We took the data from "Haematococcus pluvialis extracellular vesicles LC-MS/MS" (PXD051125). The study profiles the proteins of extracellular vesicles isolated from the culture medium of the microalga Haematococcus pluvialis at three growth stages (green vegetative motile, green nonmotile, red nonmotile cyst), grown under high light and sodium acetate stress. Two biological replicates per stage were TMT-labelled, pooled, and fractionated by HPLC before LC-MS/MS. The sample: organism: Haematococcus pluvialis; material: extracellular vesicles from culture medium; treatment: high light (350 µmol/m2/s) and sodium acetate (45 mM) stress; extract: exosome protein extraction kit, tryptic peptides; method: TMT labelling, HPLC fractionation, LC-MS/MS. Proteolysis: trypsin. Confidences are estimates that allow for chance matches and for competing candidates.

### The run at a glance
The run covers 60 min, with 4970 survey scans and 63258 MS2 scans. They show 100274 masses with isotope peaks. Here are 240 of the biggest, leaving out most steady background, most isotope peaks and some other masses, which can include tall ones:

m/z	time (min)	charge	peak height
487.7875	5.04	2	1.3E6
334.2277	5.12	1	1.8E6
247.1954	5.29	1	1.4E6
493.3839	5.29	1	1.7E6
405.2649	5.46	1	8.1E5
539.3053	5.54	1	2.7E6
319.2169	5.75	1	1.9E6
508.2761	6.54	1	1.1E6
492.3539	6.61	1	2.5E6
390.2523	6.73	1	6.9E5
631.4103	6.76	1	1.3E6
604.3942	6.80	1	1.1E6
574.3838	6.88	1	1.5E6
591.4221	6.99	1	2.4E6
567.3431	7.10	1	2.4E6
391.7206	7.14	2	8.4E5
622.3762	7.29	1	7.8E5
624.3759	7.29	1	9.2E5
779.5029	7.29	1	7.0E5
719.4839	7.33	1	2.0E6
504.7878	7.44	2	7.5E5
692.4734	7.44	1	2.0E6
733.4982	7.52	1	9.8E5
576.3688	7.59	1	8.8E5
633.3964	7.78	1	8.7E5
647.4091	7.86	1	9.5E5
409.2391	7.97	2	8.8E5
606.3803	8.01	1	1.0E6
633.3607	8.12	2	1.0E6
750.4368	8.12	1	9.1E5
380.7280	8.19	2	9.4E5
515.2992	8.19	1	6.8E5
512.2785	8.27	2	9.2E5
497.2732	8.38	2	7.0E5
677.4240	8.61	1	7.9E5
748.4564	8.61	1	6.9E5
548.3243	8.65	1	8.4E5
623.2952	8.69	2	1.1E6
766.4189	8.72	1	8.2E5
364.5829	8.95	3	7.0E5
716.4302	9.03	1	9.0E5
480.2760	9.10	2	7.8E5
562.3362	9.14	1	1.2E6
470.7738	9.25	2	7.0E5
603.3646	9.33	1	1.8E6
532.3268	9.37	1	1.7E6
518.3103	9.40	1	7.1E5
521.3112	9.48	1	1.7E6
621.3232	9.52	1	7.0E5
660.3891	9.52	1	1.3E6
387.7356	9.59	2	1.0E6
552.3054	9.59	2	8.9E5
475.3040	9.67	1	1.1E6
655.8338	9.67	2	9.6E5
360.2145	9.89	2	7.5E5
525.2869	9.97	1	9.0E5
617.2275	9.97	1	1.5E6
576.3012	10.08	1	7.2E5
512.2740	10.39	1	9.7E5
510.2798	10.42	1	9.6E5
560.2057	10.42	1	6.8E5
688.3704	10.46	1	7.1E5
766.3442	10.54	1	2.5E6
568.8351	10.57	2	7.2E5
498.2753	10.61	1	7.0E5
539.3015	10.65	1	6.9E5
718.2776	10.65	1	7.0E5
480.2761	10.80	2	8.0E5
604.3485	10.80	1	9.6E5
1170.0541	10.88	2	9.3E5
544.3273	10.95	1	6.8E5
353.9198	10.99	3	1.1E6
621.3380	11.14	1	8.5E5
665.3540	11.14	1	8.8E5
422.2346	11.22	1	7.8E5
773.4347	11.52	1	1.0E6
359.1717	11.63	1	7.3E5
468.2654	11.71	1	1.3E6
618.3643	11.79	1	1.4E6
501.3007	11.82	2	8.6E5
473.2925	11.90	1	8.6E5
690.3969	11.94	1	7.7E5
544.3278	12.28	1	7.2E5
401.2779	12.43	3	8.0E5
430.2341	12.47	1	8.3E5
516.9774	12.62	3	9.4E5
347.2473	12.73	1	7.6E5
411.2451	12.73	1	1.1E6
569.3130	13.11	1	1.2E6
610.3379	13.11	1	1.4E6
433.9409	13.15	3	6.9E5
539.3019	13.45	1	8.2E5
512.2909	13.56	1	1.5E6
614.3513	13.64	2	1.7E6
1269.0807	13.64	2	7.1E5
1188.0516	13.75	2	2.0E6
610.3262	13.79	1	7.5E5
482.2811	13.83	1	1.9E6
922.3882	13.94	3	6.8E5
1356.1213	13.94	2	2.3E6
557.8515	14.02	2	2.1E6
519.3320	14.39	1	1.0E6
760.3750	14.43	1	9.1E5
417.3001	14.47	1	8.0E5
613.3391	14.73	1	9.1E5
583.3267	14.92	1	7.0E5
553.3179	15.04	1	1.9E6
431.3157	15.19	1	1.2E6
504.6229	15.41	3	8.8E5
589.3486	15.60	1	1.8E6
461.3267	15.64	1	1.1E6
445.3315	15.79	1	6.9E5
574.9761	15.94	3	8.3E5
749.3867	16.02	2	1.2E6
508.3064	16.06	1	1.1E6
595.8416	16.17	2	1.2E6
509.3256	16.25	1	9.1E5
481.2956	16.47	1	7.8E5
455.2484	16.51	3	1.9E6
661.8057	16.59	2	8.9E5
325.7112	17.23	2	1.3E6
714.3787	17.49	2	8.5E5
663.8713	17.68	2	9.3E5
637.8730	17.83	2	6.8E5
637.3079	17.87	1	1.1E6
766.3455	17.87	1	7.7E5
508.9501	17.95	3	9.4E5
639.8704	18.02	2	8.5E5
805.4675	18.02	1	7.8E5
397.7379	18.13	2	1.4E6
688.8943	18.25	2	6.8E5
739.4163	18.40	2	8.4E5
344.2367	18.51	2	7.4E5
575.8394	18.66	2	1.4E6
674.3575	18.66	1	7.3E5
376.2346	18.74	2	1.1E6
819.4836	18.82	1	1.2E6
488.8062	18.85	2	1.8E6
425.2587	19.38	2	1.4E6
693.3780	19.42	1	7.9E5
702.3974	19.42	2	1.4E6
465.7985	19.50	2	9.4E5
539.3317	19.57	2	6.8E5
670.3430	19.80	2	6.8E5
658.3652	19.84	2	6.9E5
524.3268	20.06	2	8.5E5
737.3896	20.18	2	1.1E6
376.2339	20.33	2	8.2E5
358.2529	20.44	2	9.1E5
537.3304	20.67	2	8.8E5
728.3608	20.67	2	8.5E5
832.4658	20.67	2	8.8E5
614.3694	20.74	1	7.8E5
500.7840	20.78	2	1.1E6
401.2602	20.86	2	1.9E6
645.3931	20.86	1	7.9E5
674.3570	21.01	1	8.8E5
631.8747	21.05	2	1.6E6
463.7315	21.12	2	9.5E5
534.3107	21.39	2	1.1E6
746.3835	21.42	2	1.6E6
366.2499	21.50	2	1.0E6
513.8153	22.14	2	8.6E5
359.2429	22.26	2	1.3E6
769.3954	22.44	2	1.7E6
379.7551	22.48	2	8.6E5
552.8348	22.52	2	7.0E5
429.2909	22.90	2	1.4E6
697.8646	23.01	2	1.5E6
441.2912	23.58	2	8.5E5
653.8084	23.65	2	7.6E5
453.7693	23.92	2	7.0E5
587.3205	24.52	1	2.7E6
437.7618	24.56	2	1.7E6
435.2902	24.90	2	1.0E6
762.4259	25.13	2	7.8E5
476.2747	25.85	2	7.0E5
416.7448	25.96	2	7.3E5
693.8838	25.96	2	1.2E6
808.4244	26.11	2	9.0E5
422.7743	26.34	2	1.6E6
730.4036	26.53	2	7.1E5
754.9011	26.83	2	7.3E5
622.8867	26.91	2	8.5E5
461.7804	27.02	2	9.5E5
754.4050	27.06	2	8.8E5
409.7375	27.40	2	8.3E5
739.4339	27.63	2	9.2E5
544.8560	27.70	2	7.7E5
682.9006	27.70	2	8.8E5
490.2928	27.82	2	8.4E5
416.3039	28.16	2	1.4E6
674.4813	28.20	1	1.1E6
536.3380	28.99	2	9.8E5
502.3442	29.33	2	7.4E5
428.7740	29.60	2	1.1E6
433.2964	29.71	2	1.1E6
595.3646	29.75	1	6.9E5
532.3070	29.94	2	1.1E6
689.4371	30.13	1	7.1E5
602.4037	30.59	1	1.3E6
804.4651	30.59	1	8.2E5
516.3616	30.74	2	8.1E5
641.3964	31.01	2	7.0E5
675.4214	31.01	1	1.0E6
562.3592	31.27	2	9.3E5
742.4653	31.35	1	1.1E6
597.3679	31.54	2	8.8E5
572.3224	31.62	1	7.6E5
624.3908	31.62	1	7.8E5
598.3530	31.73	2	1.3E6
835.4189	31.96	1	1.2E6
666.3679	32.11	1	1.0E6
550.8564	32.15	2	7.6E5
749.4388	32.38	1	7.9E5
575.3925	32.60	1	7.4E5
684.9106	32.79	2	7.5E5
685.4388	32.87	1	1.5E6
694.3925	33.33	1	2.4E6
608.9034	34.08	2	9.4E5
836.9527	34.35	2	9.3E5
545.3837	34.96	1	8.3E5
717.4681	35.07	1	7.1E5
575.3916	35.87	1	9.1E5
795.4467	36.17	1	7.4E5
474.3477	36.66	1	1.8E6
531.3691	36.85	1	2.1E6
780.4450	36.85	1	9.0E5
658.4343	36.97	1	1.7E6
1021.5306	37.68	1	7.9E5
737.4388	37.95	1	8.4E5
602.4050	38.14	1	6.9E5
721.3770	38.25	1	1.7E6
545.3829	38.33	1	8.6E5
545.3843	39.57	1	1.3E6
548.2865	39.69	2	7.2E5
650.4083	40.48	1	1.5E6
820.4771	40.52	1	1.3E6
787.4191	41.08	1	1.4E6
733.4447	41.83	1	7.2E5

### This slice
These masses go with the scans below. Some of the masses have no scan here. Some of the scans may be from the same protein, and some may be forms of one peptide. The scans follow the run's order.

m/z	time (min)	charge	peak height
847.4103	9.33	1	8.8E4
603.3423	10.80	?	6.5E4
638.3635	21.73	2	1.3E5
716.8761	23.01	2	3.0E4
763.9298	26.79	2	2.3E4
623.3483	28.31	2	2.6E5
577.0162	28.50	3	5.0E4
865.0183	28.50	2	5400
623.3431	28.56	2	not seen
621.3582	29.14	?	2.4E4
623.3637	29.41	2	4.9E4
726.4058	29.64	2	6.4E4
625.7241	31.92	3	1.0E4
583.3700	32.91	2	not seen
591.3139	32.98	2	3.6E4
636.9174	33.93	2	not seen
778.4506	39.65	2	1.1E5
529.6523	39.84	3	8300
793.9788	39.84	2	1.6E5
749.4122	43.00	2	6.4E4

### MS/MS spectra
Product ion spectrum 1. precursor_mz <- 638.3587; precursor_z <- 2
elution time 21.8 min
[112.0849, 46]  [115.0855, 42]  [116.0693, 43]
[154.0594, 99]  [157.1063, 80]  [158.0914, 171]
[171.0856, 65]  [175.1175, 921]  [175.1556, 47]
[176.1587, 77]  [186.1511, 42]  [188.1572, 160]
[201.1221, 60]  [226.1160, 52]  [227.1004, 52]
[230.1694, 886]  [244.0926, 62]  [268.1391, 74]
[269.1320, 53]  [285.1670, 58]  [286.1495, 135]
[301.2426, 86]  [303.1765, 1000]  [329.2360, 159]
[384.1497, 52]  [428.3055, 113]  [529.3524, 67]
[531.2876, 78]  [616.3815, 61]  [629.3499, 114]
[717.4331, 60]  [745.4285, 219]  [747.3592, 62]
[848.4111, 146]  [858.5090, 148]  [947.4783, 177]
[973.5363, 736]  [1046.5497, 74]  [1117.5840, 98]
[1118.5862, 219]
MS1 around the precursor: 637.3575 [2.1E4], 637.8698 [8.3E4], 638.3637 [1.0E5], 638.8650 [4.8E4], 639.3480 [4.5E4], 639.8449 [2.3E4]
Rank 1: (tmt)-VVTSEIDQR
Confidence: 0.99
Runners-up: none
Fragment matches: y1 175.1175; y2 303.1765; y4 531.2876; y6 747.3592; y7 848.4111; y8 947.4783; b1 329.2360; b2 428.3055; b3 529.3524; b4 616.3815; b5 745.4285; b6 858.5090; b7 973.5363; y1-H2O 157.1063; y1-NH3 158.0914; y2-H2O 285.1670; y2-NH3 286.1495; a1 301.2426; a5 717.4331; precursor-H2O++ 629.3499; internal-VT 201.1221; internal-DQ 244.0926; immonium R-NH3 112.0849; cleaved tag 230.1694

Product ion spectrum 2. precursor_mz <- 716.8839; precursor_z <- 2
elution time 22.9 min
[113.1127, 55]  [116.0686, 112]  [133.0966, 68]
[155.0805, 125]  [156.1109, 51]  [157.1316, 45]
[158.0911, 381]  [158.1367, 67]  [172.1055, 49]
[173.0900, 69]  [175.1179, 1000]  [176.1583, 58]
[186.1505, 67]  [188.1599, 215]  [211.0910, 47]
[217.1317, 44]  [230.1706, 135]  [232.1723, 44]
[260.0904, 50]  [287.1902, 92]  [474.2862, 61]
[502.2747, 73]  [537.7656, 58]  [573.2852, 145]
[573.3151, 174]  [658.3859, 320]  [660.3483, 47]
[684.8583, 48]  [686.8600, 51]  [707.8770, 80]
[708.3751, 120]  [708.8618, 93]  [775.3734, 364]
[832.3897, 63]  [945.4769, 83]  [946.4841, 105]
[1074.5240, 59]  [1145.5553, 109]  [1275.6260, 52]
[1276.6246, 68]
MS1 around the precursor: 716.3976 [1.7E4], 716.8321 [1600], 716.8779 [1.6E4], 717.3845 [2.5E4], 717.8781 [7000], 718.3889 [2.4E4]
Rank 1: (tmt)-GSQASDGIEALR
Confidence: 0.99
Runners-up: none
Fragment matches: y1 175.1179; y6 658.3859; b1 287.1902; b3 502.2747; b4 573.3151; b5 660.3483; b6 775.3734; b7 832.3897; b8 945.4769; b9 1074.5240; b10 1145.5553; y1-NH3 158.0911; a3 474.2862; precursor-H2O++ 707.8770; cleaved tag 230.1706; precursor-H2O++ isotope 708.3751

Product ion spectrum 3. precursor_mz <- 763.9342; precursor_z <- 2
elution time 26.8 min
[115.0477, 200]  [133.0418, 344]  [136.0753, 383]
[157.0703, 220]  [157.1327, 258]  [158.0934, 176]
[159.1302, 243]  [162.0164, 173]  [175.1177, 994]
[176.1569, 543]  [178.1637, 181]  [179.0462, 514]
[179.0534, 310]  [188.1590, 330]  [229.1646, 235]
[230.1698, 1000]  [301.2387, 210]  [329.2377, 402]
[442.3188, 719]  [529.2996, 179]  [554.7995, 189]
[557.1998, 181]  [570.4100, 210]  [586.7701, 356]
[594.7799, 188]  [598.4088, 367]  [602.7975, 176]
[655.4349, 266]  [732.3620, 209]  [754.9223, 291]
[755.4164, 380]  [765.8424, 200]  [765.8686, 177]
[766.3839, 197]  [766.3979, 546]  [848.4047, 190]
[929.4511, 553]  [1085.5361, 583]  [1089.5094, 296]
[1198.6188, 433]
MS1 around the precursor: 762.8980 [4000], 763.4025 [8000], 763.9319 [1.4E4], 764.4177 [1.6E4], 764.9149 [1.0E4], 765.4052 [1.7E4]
Rank 1: (tmt)-VIGVGGGGNNALNR
Confidence: 0.90
Runners-up: none
Fragment matches: y1 175.1177; y10 929.4511; y12 1085.5361; y13 1198.6188; b1 329.2377; b2 442.3188; b4 598.4088; b5 655.4349; y1-NH3 158.0934; a1 301.2387; a4 570.4100; precursor-H2O++ 754.9223; precursor-NH3++ 755.4164; cleaved tag 230.1698

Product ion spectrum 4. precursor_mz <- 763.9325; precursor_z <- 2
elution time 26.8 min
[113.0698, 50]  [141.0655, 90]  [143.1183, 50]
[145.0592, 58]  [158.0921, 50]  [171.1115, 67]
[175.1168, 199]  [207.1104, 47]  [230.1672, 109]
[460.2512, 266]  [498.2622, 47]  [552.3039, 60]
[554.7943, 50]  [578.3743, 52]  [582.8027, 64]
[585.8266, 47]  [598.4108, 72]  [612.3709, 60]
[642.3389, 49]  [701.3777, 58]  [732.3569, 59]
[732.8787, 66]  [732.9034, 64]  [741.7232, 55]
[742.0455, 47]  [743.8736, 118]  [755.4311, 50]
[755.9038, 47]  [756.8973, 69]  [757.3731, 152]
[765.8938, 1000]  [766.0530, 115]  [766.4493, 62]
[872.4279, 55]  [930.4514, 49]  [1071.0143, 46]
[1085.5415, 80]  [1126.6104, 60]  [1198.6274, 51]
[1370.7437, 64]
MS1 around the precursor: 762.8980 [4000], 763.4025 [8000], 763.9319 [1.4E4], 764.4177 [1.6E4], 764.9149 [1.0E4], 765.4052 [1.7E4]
The same precursor as scan 3 and at about the same time. The peaks in common include scan 3's b4, y1, y12 and y13.
Rank 1: (tmt)-VIGVGGGGNNALNR
Confidence: 0.90
Runners-up: none
Fragment matches: y1 175.1168; y6 701.3777; y9 872.4279; y12 1085.5415; y13 1198.6274; b4 598.4108; y1-NH3 158.0921; precursor-NH3++ 755.4311

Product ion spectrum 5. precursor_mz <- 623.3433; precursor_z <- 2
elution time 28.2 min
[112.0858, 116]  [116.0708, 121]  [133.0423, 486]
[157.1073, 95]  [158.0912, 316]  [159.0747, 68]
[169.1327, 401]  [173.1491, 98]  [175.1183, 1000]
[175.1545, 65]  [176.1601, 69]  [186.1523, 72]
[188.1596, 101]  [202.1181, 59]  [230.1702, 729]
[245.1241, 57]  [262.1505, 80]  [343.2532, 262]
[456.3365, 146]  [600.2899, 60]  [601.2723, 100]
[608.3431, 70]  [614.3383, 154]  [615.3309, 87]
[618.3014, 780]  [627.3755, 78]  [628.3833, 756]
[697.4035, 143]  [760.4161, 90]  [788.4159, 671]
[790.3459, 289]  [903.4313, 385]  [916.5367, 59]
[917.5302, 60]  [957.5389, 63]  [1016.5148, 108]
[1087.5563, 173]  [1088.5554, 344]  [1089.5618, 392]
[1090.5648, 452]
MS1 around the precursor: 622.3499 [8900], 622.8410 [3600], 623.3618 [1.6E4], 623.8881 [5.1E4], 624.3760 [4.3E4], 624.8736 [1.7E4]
Rank 1: (tmt)-LLGDC(cam)PVSR
Confidence: 0.99
Runners-up: none
Fragment matches: y1 175.1183; y2 262.1505; y5 618.3014; y7 790.3459; y8 903.4313; b1 343.2532; b2 456.3365; b4 628.3833; b5 788.4159; y1-H2O 157.1073; y1-NH3 158.0912; y2-NH3 245.1241; y5-H2O 600.2899; y5-NH3 601.2723; a5 760.4161; precursor-H2O++ 614.3383; immonium R-NH3 112.0858; immonium C(cam) 133.0423; cleaved tag 230.1702

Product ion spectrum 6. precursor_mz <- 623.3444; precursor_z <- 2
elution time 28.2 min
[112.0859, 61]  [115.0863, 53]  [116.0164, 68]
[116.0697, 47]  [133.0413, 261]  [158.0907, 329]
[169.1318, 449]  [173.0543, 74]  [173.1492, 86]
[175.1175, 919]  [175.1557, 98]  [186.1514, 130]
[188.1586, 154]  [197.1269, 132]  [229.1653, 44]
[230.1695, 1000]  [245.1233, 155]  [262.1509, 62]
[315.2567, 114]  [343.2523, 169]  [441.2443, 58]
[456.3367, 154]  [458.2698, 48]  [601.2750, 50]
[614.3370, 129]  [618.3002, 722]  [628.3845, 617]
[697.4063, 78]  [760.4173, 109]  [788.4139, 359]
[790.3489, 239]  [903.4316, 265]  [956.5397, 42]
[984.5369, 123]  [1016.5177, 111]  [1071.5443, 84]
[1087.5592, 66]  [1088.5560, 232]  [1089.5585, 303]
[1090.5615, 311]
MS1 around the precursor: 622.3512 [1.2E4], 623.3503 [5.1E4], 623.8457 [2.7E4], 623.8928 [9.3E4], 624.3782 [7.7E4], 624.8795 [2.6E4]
Same precursor as scan 5 and at about the same time. Shared peaks include scan 5's b2, b4, b5, y1, y2, y5, y7 and y8.
Rank 1: (tmt)-LLGDC(cam)PVSR
Confidence: 0.99
Runners-up: none
Fragment matches: y1 175.1175; y2 262.1509; y4 458.2698; y5 618.3002; y7 790.3489; y8 903.4316; b1 343.2523; b2 456.3367; b4 628.3845; b5 788.4139; b7 984.5369; y1-NH3 158.0907; y2-NH3 245.1233; y4-NH3 441.2443; y5-NH3 601.2750; a1 315.2567; a5 760.4173; a7 956.5397; precursor-H2O++ 614.3370; internal-PV-CO 169.1318; internal-GD 173.0543; internal-PV 197.1269; immonium R-NH3 112.0859; immonium C(cam) 133.0413; cleaved tag 230.1695

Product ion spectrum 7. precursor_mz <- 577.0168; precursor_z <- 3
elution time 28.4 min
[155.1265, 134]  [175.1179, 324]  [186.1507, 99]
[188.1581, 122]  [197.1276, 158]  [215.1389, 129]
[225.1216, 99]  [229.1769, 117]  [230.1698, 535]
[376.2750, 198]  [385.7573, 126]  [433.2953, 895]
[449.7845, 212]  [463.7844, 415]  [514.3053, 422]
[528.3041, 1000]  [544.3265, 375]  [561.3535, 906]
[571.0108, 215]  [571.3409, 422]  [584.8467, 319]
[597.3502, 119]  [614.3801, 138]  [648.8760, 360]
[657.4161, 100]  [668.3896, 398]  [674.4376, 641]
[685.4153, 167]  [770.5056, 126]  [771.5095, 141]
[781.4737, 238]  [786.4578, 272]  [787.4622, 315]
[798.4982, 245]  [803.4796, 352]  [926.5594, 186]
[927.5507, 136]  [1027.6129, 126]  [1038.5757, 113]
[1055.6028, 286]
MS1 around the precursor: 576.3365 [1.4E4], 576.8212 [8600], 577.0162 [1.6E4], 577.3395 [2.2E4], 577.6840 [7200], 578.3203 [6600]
Rank 1: (tmt)-RVEALQELQGK(tmt)
Confidence: 0.99
Runners-up: none
Fragment matches: y1 376.2750; y2 433.2953; y3 561.3535; y4 674.4376; y5 803.4796; b3 614.3801; b4 685.4153; b5 798.4982; b6 926.5594; b6++ 463.7844; b7 1055.6028; b7++ 528.3041; b8++ 584.8467; b9++ 648.8760; y3-NH3 544.3265; y4-NH3 657.4161; y5-NH3 786.4578; y7-NH3++ 514.3053; b3-NH3 597.3502; b4-NH3 668.3896; b5-NH3 781.4737; b7-NH3 1038.5757; a5 770.5056; a7 1027.6129; precursor-H2O+++ 571.0108; precursor-NH3+++ 571.3409; cleaved tag 230.1698

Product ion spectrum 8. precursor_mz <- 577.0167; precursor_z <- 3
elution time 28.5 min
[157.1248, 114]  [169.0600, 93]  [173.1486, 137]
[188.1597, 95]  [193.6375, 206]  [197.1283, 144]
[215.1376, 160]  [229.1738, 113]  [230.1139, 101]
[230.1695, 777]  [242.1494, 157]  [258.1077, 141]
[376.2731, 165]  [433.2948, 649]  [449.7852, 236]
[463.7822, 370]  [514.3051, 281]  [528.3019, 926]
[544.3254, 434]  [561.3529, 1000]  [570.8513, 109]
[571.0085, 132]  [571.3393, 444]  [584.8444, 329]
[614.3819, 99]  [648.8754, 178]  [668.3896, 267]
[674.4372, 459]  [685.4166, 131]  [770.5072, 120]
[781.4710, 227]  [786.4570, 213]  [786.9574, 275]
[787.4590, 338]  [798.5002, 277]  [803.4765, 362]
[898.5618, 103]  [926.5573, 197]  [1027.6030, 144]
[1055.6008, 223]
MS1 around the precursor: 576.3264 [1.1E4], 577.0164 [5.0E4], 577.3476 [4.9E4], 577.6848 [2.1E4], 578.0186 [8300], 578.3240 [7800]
The same precursor as scan 7 and at about the same time. Shared peaks include that scan's b7++, b8++, b9++, y1, y2, y3, y4 and y5.
Rank 1: (tmt)-RVEALQELQGK(tmt)
Confidence: 0.99
Runners-up: none
Fragment matches: y1 376.2731; y2 433.2948; y3 561.3529; y4 674.4372; y5 803.4765; b1++ 193.6375; b3 614.3819; b4 685.4166; b5 798.5002; b6 926.5573; b6++ 463.7822; b7 1055.6008; b7++ 528.3019; b8++ 584.8444; b9++ 648.8754; y3-NH3 544.3254; y5-NH3 786.4570; y7-NH3++ 514.3051; b4-NH3 668.3896; b5-NH3 781.4710; a5 770.5072; a6 898.5618; a7 1027.6030; precursor-H2O+++ 571.0085; precursor-NH3+++ 571.3393; internal-QE-CO 230.1139; internal-LQ 242.1494; internal-QE 258.1077; cleaved tag 230.1695

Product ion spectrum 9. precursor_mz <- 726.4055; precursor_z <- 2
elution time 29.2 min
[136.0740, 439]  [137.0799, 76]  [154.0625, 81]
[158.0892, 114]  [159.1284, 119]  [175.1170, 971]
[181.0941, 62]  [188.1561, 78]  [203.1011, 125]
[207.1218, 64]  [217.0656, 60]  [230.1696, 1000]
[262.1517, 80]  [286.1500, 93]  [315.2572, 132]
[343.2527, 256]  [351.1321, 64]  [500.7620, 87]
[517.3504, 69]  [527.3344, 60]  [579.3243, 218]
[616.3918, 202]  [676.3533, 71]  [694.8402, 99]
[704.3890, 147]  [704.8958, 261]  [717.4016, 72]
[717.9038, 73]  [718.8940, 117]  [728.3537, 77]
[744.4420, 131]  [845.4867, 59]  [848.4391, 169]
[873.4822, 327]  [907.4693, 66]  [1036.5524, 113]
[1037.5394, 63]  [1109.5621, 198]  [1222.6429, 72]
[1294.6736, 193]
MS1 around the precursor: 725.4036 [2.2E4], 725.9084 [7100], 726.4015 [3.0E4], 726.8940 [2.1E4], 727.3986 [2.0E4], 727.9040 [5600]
Rank 1: (tmt)-LTTAQEYIQR
Confidence: 0.90
Runners-up: none
Fragment matches: y1 175.1170; y4 579.3243; y7 907.4693; y9 1109.5621; b1 343.2527; b4 616.3918; b5 744.4420; b6 873.4822; b7 1036.5524; y2-NH3 286.1500; b3-H2O 527.3344; a1 315.2572; a3 517.3504; a6 845.4867; precursor-H2O++ 717.4016; precursor-NH3++ 717.9038; internal-TT 203.1011; immonium Y 136.0740; cleaved tag 230.1696

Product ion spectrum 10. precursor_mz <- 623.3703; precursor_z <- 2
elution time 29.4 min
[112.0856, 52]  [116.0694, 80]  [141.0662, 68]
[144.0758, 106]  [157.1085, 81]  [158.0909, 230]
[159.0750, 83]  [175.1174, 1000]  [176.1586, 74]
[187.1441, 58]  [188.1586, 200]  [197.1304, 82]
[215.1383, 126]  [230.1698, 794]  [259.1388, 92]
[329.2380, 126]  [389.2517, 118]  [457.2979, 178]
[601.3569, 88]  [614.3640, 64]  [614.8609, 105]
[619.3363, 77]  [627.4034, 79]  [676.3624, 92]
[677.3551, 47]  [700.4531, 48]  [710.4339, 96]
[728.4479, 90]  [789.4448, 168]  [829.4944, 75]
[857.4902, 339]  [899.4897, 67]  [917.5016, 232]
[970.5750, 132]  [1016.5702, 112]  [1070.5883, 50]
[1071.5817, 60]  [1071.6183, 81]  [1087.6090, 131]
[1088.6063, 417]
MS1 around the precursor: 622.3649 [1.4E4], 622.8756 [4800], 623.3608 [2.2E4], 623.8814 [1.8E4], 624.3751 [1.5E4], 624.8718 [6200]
Rank 1: (tmt)-VQIGTELTR
Confidence: 0.99
Runners-up: none
Fragment matches: y1 175.1174; y3 389.2517; y5 619.3363; y6 676.3624; y7 789.4448; y8 917.5016; b1 329.2380; b2 457.2979; b4 627.4034; b5 728.4479; b6 857.4902; b7 970.5750; b8 1071.6183; y1-H2O 157.1085; y1-NH3 158.0909; y2-NH3 259.1388; y8-H2O 899.4897; b5-H2O 710.4339; a5 700.4531; a6 829.4944; precursor-H2O++ 614.3640; precursor-NH3++ 614.8609; internal-GT-H2O 141.0662; internal-GT 159.0750; internal-LT-CO 187.1441; internal-LT 215.1383; immonium R-NH3 112.0856; cleaved tag 230.1698

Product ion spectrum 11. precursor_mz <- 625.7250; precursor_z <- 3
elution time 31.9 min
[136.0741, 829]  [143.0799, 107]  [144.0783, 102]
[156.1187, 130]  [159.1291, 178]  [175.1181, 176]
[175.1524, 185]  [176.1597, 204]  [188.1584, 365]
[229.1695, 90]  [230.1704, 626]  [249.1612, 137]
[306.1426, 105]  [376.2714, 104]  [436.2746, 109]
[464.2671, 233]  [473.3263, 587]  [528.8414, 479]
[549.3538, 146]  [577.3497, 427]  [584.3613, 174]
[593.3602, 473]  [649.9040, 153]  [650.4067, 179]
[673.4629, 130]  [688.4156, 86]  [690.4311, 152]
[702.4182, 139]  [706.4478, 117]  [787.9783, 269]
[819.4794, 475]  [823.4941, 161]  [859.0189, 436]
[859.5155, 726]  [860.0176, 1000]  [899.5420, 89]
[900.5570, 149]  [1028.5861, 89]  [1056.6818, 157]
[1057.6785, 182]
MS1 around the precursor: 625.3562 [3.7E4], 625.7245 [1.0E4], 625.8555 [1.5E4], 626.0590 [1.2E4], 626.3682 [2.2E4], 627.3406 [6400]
Rank 1: (tmt)-AYIIEPEK(tmt)PK(tmt)
Confidence: 0.99
Runners-up: none
Fragment matches: y1 376.2714; y2 473.3263; y5 1056.6818; y5++ 528.8414; y6++ 593.3602; y7++ 649.9040; y8++ 706.4478; y9++ 787.9783; b2 464.2671; b3 577.3497; b4 690.4311; b5 819.4794; y6-H2O++ 584.3613; a2 436.2746; a3 549.3538; immonium Y 136.0741; cleaved tag 230.1704; y7++ isotope 650.4067; y5 isotope 1057.6785

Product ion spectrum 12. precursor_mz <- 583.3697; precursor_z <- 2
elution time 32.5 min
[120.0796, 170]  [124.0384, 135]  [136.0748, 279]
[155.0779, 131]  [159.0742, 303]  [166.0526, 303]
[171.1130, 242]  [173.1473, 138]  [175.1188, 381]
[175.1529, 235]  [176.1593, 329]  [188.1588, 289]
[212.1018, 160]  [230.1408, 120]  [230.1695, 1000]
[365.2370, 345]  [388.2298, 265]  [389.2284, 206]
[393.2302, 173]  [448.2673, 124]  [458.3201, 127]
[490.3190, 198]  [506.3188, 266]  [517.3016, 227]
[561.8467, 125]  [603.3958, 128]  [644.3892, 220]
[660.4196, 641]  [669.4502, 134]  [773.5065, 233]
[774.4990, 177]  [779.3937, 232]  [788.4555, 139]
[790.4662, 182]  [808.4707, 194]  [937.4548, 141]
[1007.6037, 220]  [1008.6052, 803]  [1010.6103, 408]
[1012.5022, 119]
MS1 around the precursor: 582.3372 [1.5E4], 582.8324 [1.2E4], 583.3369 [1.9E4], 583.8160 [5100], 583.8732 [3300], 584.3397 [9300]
Rank 1: (tmt)-YIGLGGK(tmt)
Confidence: 0.95
Runners-up: none
Fragment matches: y3 490.3190; y4 603.3958; y5 660.4196; y6 773.5065; b1 393.2302; b2 506.3188; b6 790.4662; a1 365.2370; immonium Y 136.0748; cleaved tag 230.1695

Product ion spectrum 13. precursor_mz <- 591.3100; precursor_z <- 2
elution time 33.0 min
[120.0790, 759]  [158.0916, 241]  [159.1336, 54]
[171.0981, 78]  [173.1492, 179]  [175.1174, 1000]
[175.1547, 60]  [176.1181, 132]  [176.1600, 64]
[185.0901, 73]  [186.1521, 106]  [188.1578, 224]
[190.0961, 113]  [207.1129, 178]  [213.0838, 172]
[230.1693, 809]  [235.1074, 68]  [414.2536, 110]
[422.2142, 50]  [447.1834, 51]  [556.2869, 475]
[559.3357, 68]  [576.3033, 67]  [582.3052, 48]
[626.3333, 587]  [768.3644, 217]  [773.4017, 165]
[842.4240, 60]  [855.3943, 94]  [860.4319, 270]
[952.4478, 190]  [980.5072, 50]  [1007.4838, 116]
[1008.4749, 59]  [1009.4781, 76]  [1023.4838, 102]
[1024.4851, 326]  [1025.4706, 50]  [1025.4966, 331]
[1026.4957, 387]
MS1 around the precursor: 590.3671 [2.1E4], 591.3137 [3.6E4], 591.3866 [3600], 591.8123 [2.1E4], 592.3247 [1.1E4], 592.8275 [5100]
Rank 1: (tmt)-PSPDFSFR
Confidence: 0.99
Runners-up: none
Fragment matches: y1 175.1174; y4 556.2869; y6 768.3644; y7 855.3943; b2 414.2536; b4 626.3333; b5 773.4017; b6 860.4319; y1-NH3 158.0916; b6-H2O 842.4240; precursor-H2O++ 582.3052; internal-SP 185.0901; internal-FS-CO 207.1129; internal-FS 235.1074; internal-SPDF 447.1834; immonium F 120.0790; cleaved tag 230.1693

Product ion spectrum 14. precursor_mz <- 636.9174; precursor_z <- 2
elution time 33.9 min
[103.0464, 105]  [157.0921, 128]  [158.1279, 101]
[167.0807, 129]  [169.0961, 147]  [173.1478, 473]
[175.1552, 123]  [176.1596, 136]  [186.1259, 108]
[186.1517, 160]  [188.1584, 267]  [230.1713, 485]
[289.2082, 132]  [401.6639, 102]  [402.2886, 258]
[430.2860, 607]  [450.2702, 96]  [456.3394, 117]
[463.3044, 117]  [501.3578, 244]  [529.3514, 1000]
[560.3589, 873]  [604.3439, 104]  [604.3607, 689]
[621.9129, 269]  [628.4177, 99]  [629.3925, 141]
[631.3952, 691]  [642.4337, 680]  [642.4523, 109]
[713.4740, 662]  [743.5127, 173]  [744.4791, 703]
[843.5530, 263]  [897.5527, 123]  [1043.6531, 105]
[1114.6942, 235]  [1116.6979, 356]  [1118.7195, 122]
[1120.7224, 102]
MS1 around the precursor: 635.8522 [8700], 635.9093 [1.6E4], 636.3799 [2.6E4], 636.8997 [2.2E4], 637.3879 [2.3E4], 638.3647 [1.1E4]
Rank 1: (tmt)-SLVLAPSK(tmt)
Confidence: 0.99
Runners-up: none
Fragment matches: y2 463.3044; y3 560.3589; y4 631.3952; y5 744.4791; y6 843.5530; b2 430.2860; b3 529.3514; b4 642.4337; b5 713.4740; b7 897.5527; a1 289.2082; a2 402.2886; a3 501.3578; internal-AP 169.0961; cleaved tag 230.1713

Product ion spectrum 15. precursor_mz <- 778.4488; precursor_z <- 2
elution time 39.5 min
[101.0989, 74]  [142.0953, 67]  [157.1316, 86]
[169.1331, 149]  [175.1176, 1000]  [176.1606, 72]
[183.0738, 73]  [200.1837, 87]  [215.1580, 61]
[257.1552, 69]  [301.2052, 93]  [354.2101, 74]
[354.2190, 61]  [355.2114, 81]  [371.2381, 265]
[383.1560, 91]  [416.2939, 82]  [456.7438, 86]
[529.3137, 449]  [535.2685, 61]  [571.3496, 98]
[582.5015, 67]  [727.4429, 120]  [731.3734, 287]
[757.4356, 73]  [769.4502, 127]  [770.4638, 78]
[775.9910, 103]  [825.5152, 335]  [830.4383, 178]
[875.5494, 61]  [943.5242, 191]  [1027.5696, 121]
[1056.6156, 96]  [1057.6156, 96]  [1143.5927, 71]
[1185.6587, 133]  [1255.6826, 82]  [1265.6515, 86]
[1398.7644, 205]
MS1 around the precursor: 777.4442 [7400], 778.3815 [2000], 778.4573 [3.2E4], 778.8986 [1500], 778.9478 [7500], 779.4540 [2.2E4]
Rank 1: (tmt)-ALDSDVIIEPVR
Confidence: 0.99
Runners-up: none
Fragment matches: y1 175.1176; y3 371.2381; y7 825.5152; y9 1027.5696; y11 1255.6826; b1 301.2052; b3 529.3137; b5 731.3734; b6 830.4383; b7 943.5242; b8 1056.6156; b9 1185.6587; y3-NH3 354.2101; y6-NH3++ 355.2114; b8 isotope 1057.6156

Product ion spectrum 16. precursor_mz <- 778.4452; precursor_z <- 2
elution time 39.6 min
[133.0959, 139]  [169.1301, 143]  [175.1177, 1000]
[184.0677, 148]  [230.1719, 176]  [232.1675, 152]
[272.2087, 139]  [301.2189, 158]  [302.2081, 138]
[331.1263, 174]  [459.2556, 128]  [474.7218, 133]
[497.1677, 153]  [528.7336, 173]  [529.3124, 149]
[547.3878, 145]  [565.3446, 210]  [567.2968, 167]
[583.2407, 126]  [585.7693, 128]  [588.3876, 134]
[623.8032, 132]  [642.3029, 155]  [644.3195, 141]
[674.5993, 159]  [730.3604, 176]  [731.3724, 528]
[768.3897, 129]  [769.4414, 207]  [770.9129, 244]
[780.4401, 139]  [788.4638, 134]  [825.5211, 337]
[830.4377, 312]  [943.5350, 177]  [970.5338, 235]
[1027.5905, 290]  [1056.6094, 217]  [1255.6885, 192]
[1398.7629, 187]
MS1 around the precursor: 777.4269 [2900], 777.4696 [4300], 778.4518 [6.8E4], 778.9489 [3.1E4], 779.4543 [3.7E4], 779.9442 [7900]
The same precursor as scan 15 and at about the same time. Recurring here: that scan's b5, b6, b7, b8, y1, y7, y9 and y11.
Rank 1: (tmt)-ALDSDVIIEPVR
Confidence: 0.99
Runners-up: none
Fragment matches: y1 175.1177; y7 825.5211; y9 1027.5905; y11 1255.6885; b3 529.3124; b5 731.3724; b6 830.4377; b7 943.5350; b8 1056.6094; precursor-H2O++ 769.4414

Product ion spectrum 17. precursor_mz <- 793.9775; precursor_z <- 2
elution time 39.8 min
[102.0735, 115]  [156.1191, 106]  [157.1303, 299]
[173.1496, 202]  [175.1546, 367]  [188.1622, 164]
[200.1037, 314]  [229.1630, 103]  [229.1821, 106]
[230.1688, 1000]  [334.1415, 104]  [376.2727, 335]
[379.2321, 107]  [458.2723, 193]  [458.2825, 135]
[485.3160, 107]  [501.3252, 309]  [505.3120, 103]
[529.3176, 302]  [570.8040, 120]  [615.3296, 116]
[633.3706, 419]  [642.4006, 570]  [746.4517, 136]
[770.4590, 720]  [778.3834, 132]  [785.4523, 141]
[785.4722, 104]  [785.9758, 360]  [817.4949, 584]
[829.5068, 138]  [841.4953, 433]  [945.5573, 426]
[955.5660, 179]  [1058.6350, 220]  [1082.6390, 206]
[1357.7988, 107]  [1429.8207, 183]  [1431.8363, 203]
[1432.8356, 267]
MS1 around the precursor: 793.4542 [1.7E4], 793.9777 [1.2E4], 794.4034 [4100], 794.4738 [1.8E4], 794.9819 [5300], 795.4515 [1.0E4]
Rank 1: (tmt)-VEALQALQEK(tmt)
Confidence: 0.99
Runners-up: none
Fragment matches: y1 376.2727; y2 505.3120; y3 633.3706; y4 746.4517; y5 817.4949; y6 945.5573; y7 1058.6350; b2 458.2825; b3 529.3176; b4 642.4006; b5 770.4590; b6 841.4953; b8 1082.6390; a3 501.3252; precursor-NH3++ 785.4722; internal-QA 200.1037; cleaved tag 230.1688

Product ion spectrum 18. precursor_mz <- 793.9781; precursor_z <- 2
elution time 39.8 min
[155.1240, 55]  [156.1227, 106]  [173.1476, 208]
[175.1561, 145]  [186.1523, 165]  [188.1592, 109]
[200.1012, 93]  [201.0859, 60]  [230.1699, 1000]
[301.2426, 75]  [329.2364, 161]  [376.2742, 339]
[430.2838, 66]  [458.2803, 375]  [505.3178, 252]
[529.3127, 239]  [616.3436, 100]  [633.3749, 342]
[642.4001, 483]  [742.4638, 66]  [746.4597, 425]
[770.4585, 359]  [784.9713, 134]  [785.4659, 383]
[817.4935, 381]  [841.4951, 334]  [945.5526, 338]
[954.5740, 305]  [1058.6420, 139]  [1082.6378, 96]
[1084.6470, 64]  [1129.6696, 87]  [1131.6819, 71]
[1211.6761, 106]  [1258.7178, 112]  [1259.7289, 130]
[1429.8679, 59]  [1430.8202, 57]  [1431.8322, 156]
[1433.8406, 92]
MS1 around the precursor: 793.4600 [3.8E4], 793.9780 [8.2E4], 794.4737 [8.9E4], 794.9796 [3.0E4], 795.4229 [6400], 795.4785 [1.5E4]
The same precursor as scan 17 and at about the same time. The peaks in common include scan 17's b8, y1, y2, y3, y4, y5, y6 and y7.
Rank 1: (tmt)-VEALQALQEK(tmt)
Confidence: 0.99
Runners-up: none
Fragment matches: y1 376.2742; y2 505.3178; y3 633.3749; y4 746.4597; y5 817.4935; y6 945.5526; y7 1058.6420; y8 1129.6696; y9 1258.7178; b1 329.2364; b2 458.2803; b3 529.3127; b4 642.4001; b5 770.4585; b6 841.4951; b7 954.5740; b8 1082.6378; b9 1211.6761; y3-NH3 616.3436; a1 301.2426; a2 430.2838; a5 742.4638; precursor-H2O++ 784.9713; precursor-NH3++ 785.4659; internal-QA 200.1012; internal-EA 201.0859; cleaved tag 230.1699; y9 isotope 1259.7289

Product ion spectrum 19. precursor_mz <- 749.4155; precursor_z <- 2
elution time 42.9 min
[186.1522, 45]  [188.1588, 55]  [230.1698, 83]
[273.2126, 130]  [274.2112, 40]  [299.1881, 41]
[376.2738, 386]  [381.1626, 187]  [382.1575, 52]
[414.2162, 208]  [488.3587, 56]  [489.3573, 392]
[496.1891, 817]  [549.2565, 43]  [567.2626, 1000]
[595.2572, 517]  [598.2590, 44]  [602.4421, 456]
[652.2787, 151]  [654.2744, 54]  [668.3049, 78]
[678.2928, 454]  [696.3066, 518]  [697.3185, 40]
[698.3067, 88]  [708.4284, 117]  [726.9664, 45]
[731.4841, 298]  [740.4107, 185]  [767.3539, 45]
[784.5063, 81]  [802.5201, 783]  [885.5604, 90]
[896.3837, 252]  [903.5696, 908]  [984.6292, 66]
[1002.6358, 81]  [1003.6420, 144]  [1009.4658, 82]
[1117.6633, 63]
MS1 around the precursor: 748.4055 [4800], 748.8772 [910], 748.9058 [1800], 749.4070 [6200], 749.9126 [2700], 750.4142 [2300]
Rank 1: (tmt)-C(triox)DVTAELIK(tmt)
Confidence: 0.90
Runners-up: none
Fragment matches: y1 376.2738; y2 489.3573; y3 602.4421; y4 731.4841; y5 802.5201; y6 903.5696; y7 1002.6358; y8 1117.6633; b1 381.1626; b2 496.1891; b3 595.2572; b4 696.3066; b6 896.3837; b7 1009.4658; y5-H2O 784.5063; y6-H2O 885.5604; y7-H2O 984.6292; b4-H2O 678.2928; a3 567.2626; a4 668.3049; precursor-H2O++ 740.4107; cleaved tag 230.1698

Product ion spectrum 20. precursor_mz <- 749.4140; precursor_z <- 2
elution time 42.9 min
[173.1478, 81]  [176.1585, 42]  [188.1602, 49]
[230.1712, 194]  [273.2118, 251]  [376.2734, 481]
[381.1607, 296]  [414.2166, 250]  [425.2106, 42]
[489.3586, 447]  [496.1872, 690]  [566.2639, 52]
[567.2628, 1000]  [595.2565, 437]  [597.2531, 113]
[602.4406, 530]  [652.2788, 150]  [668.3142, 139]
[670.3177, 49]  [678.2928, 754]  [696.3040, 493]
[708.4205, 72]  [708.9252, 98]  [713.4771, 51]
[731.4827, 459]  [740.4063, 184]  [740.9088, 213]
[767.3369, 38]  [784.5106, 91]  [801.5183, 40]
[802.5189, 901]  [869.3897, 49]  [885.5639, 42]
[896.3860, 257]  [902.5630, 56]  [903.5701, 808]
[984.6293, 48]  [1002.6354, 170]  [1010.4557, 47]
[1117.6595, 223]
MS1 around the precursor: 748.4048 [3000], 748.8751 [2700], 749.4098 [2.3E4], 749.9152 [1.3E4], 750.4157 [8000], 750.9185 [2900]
The same precursor as scan 19 and at about the same time. Shared peaks include scan 19's y1, y2, y3, y4, y5, y6, y7 and y8.
Rank 1: (tmt)-C(triox)DVTAELIK(tmt)
Confidence: 0.90
Runners-up: none
Fragment matches: y1 376.2734; y2 489.3586; y3 602.4406; y4 731.4827; y5 802.5189; y6 903.5701; y7 1002.6354; y8 1117.6595; b1 381.1607; b2 496.1872; b3 595.2565; b4 696.3040; b5 767.3369; b6 896.3860; y4-H2O 713.4771; y5-H2O 784.5106; y6-H2O 885.5639; y7-H2O 984.6293; b4-H2O 678.2928; a3 567.2628; precursor-H2O++ 740.4063; cleaved tag 230.1712; precursor-H2O++ isotope 740.9088

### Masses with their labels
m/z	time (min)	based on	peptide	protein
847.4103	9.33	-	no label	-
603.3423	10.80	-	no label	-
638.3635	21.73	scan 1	(tmt)-VVTSEIDQR	Uridine kinase-like protein 4 (A0A6A0A192)
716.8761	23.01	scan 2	(tmt)-GSQASDGIEALR	Uncharacterized protein (A0A699ZVQ5)
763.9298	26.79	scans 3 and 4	(tmt)-VIGVGGGGNNALNR	Uncharacterized protein (A0A699ZVQ5)
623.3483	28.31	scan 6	(tmt)-LLGDC(cam)PVSR	Uncharacterized protein (A0A699ZQU2)
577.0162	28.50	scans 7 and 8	(tmt)-RVEALQELQGK(tmt)	Nucleosome assembly protein (A0A699Z6D3)
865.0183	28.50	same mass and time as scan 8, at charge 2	(tmt)-RVEALQELQGK(tmt)	Nucleosome assembly protein (A0A699Z6D3)
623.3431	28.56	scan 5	(tmt)-LLGDC(cam)PVSR	Uncharacterized protein (A0A699ZQU2)
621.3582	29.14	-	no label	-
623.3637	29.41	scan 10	(tmt)-VQIGTELTR	Uncharacterized protein (A0A699ZVQ5)
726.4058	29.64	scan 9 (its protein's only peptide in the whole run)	(tmt)-LTTAQEYIQR	Dilute domain-containing protein (A0A699ZQ04) (rests on one peptide)
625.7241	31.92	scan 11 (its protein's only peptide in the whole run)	(tmt)-AYIIEPEK(tmt)PK(tmt)	30S ribosomal protein S16, chloroplastic (A0A699YM27) (rests on one peptide)
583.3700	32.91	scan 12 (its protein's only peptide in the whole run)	(tmt)-YIGLGGK(tmt)	rps18 (rests on one peptide)
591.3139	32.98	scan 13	(tmt)-PSPDFSFR	Uncharacterized protein (A0A699ZQU2)
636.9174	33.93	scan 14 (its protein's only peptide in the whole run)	(tmt)-SLVLAPSK(tmt)	ATP-dependent RNA helicase (A0A6A0A1N2) (rests on one peptide)
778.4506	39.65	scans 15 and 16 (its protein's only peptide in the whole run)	(tmt)-ALDSDVIIEPVR	Uncharacterized protein (A0A6A0A9A5) (rests on one peptide)
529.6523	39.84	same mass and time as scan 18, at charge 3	(tmt)-VEALQALQEK(tmt)	a variant or close relative of Nucleosome assembly protein (A0A699Z6D3)
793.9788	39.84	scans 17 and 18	(tmt)-VEALQALQEK(tmt)	a variant or close relative of Nucleosome assembly protein (A0A699Z6D3)
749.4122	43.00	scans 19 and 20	(tmt)-C(triox)DVTAELIK(tmt)	Nucleosome assembly protein (A0A699Z6D3)

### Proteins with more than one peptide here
- Scans 2, 3, 4 and 10: 3 peptides of Uncharacterized protein (HaLaN_21353, A0A699ZVQ5, Haematococcus lacustris). These scans cover residues 100-113, 121-129 and 206-217 of its 439 residues.
- Scans 5, 6 and 13: 2 peptides of Uncharacterized protein (HaLaN_22948, A0A699ZQU2, Haematococcus lacustris). These scans cover residues 201-217 of its 277 residues.
- Scans 7, 8, 17, 18, 19 and 20: 3 peptides of Nucleosome assembly protein (HaLaN_10781, A0A699Z6D3, Haematococcus lacustris) or of its close relatives.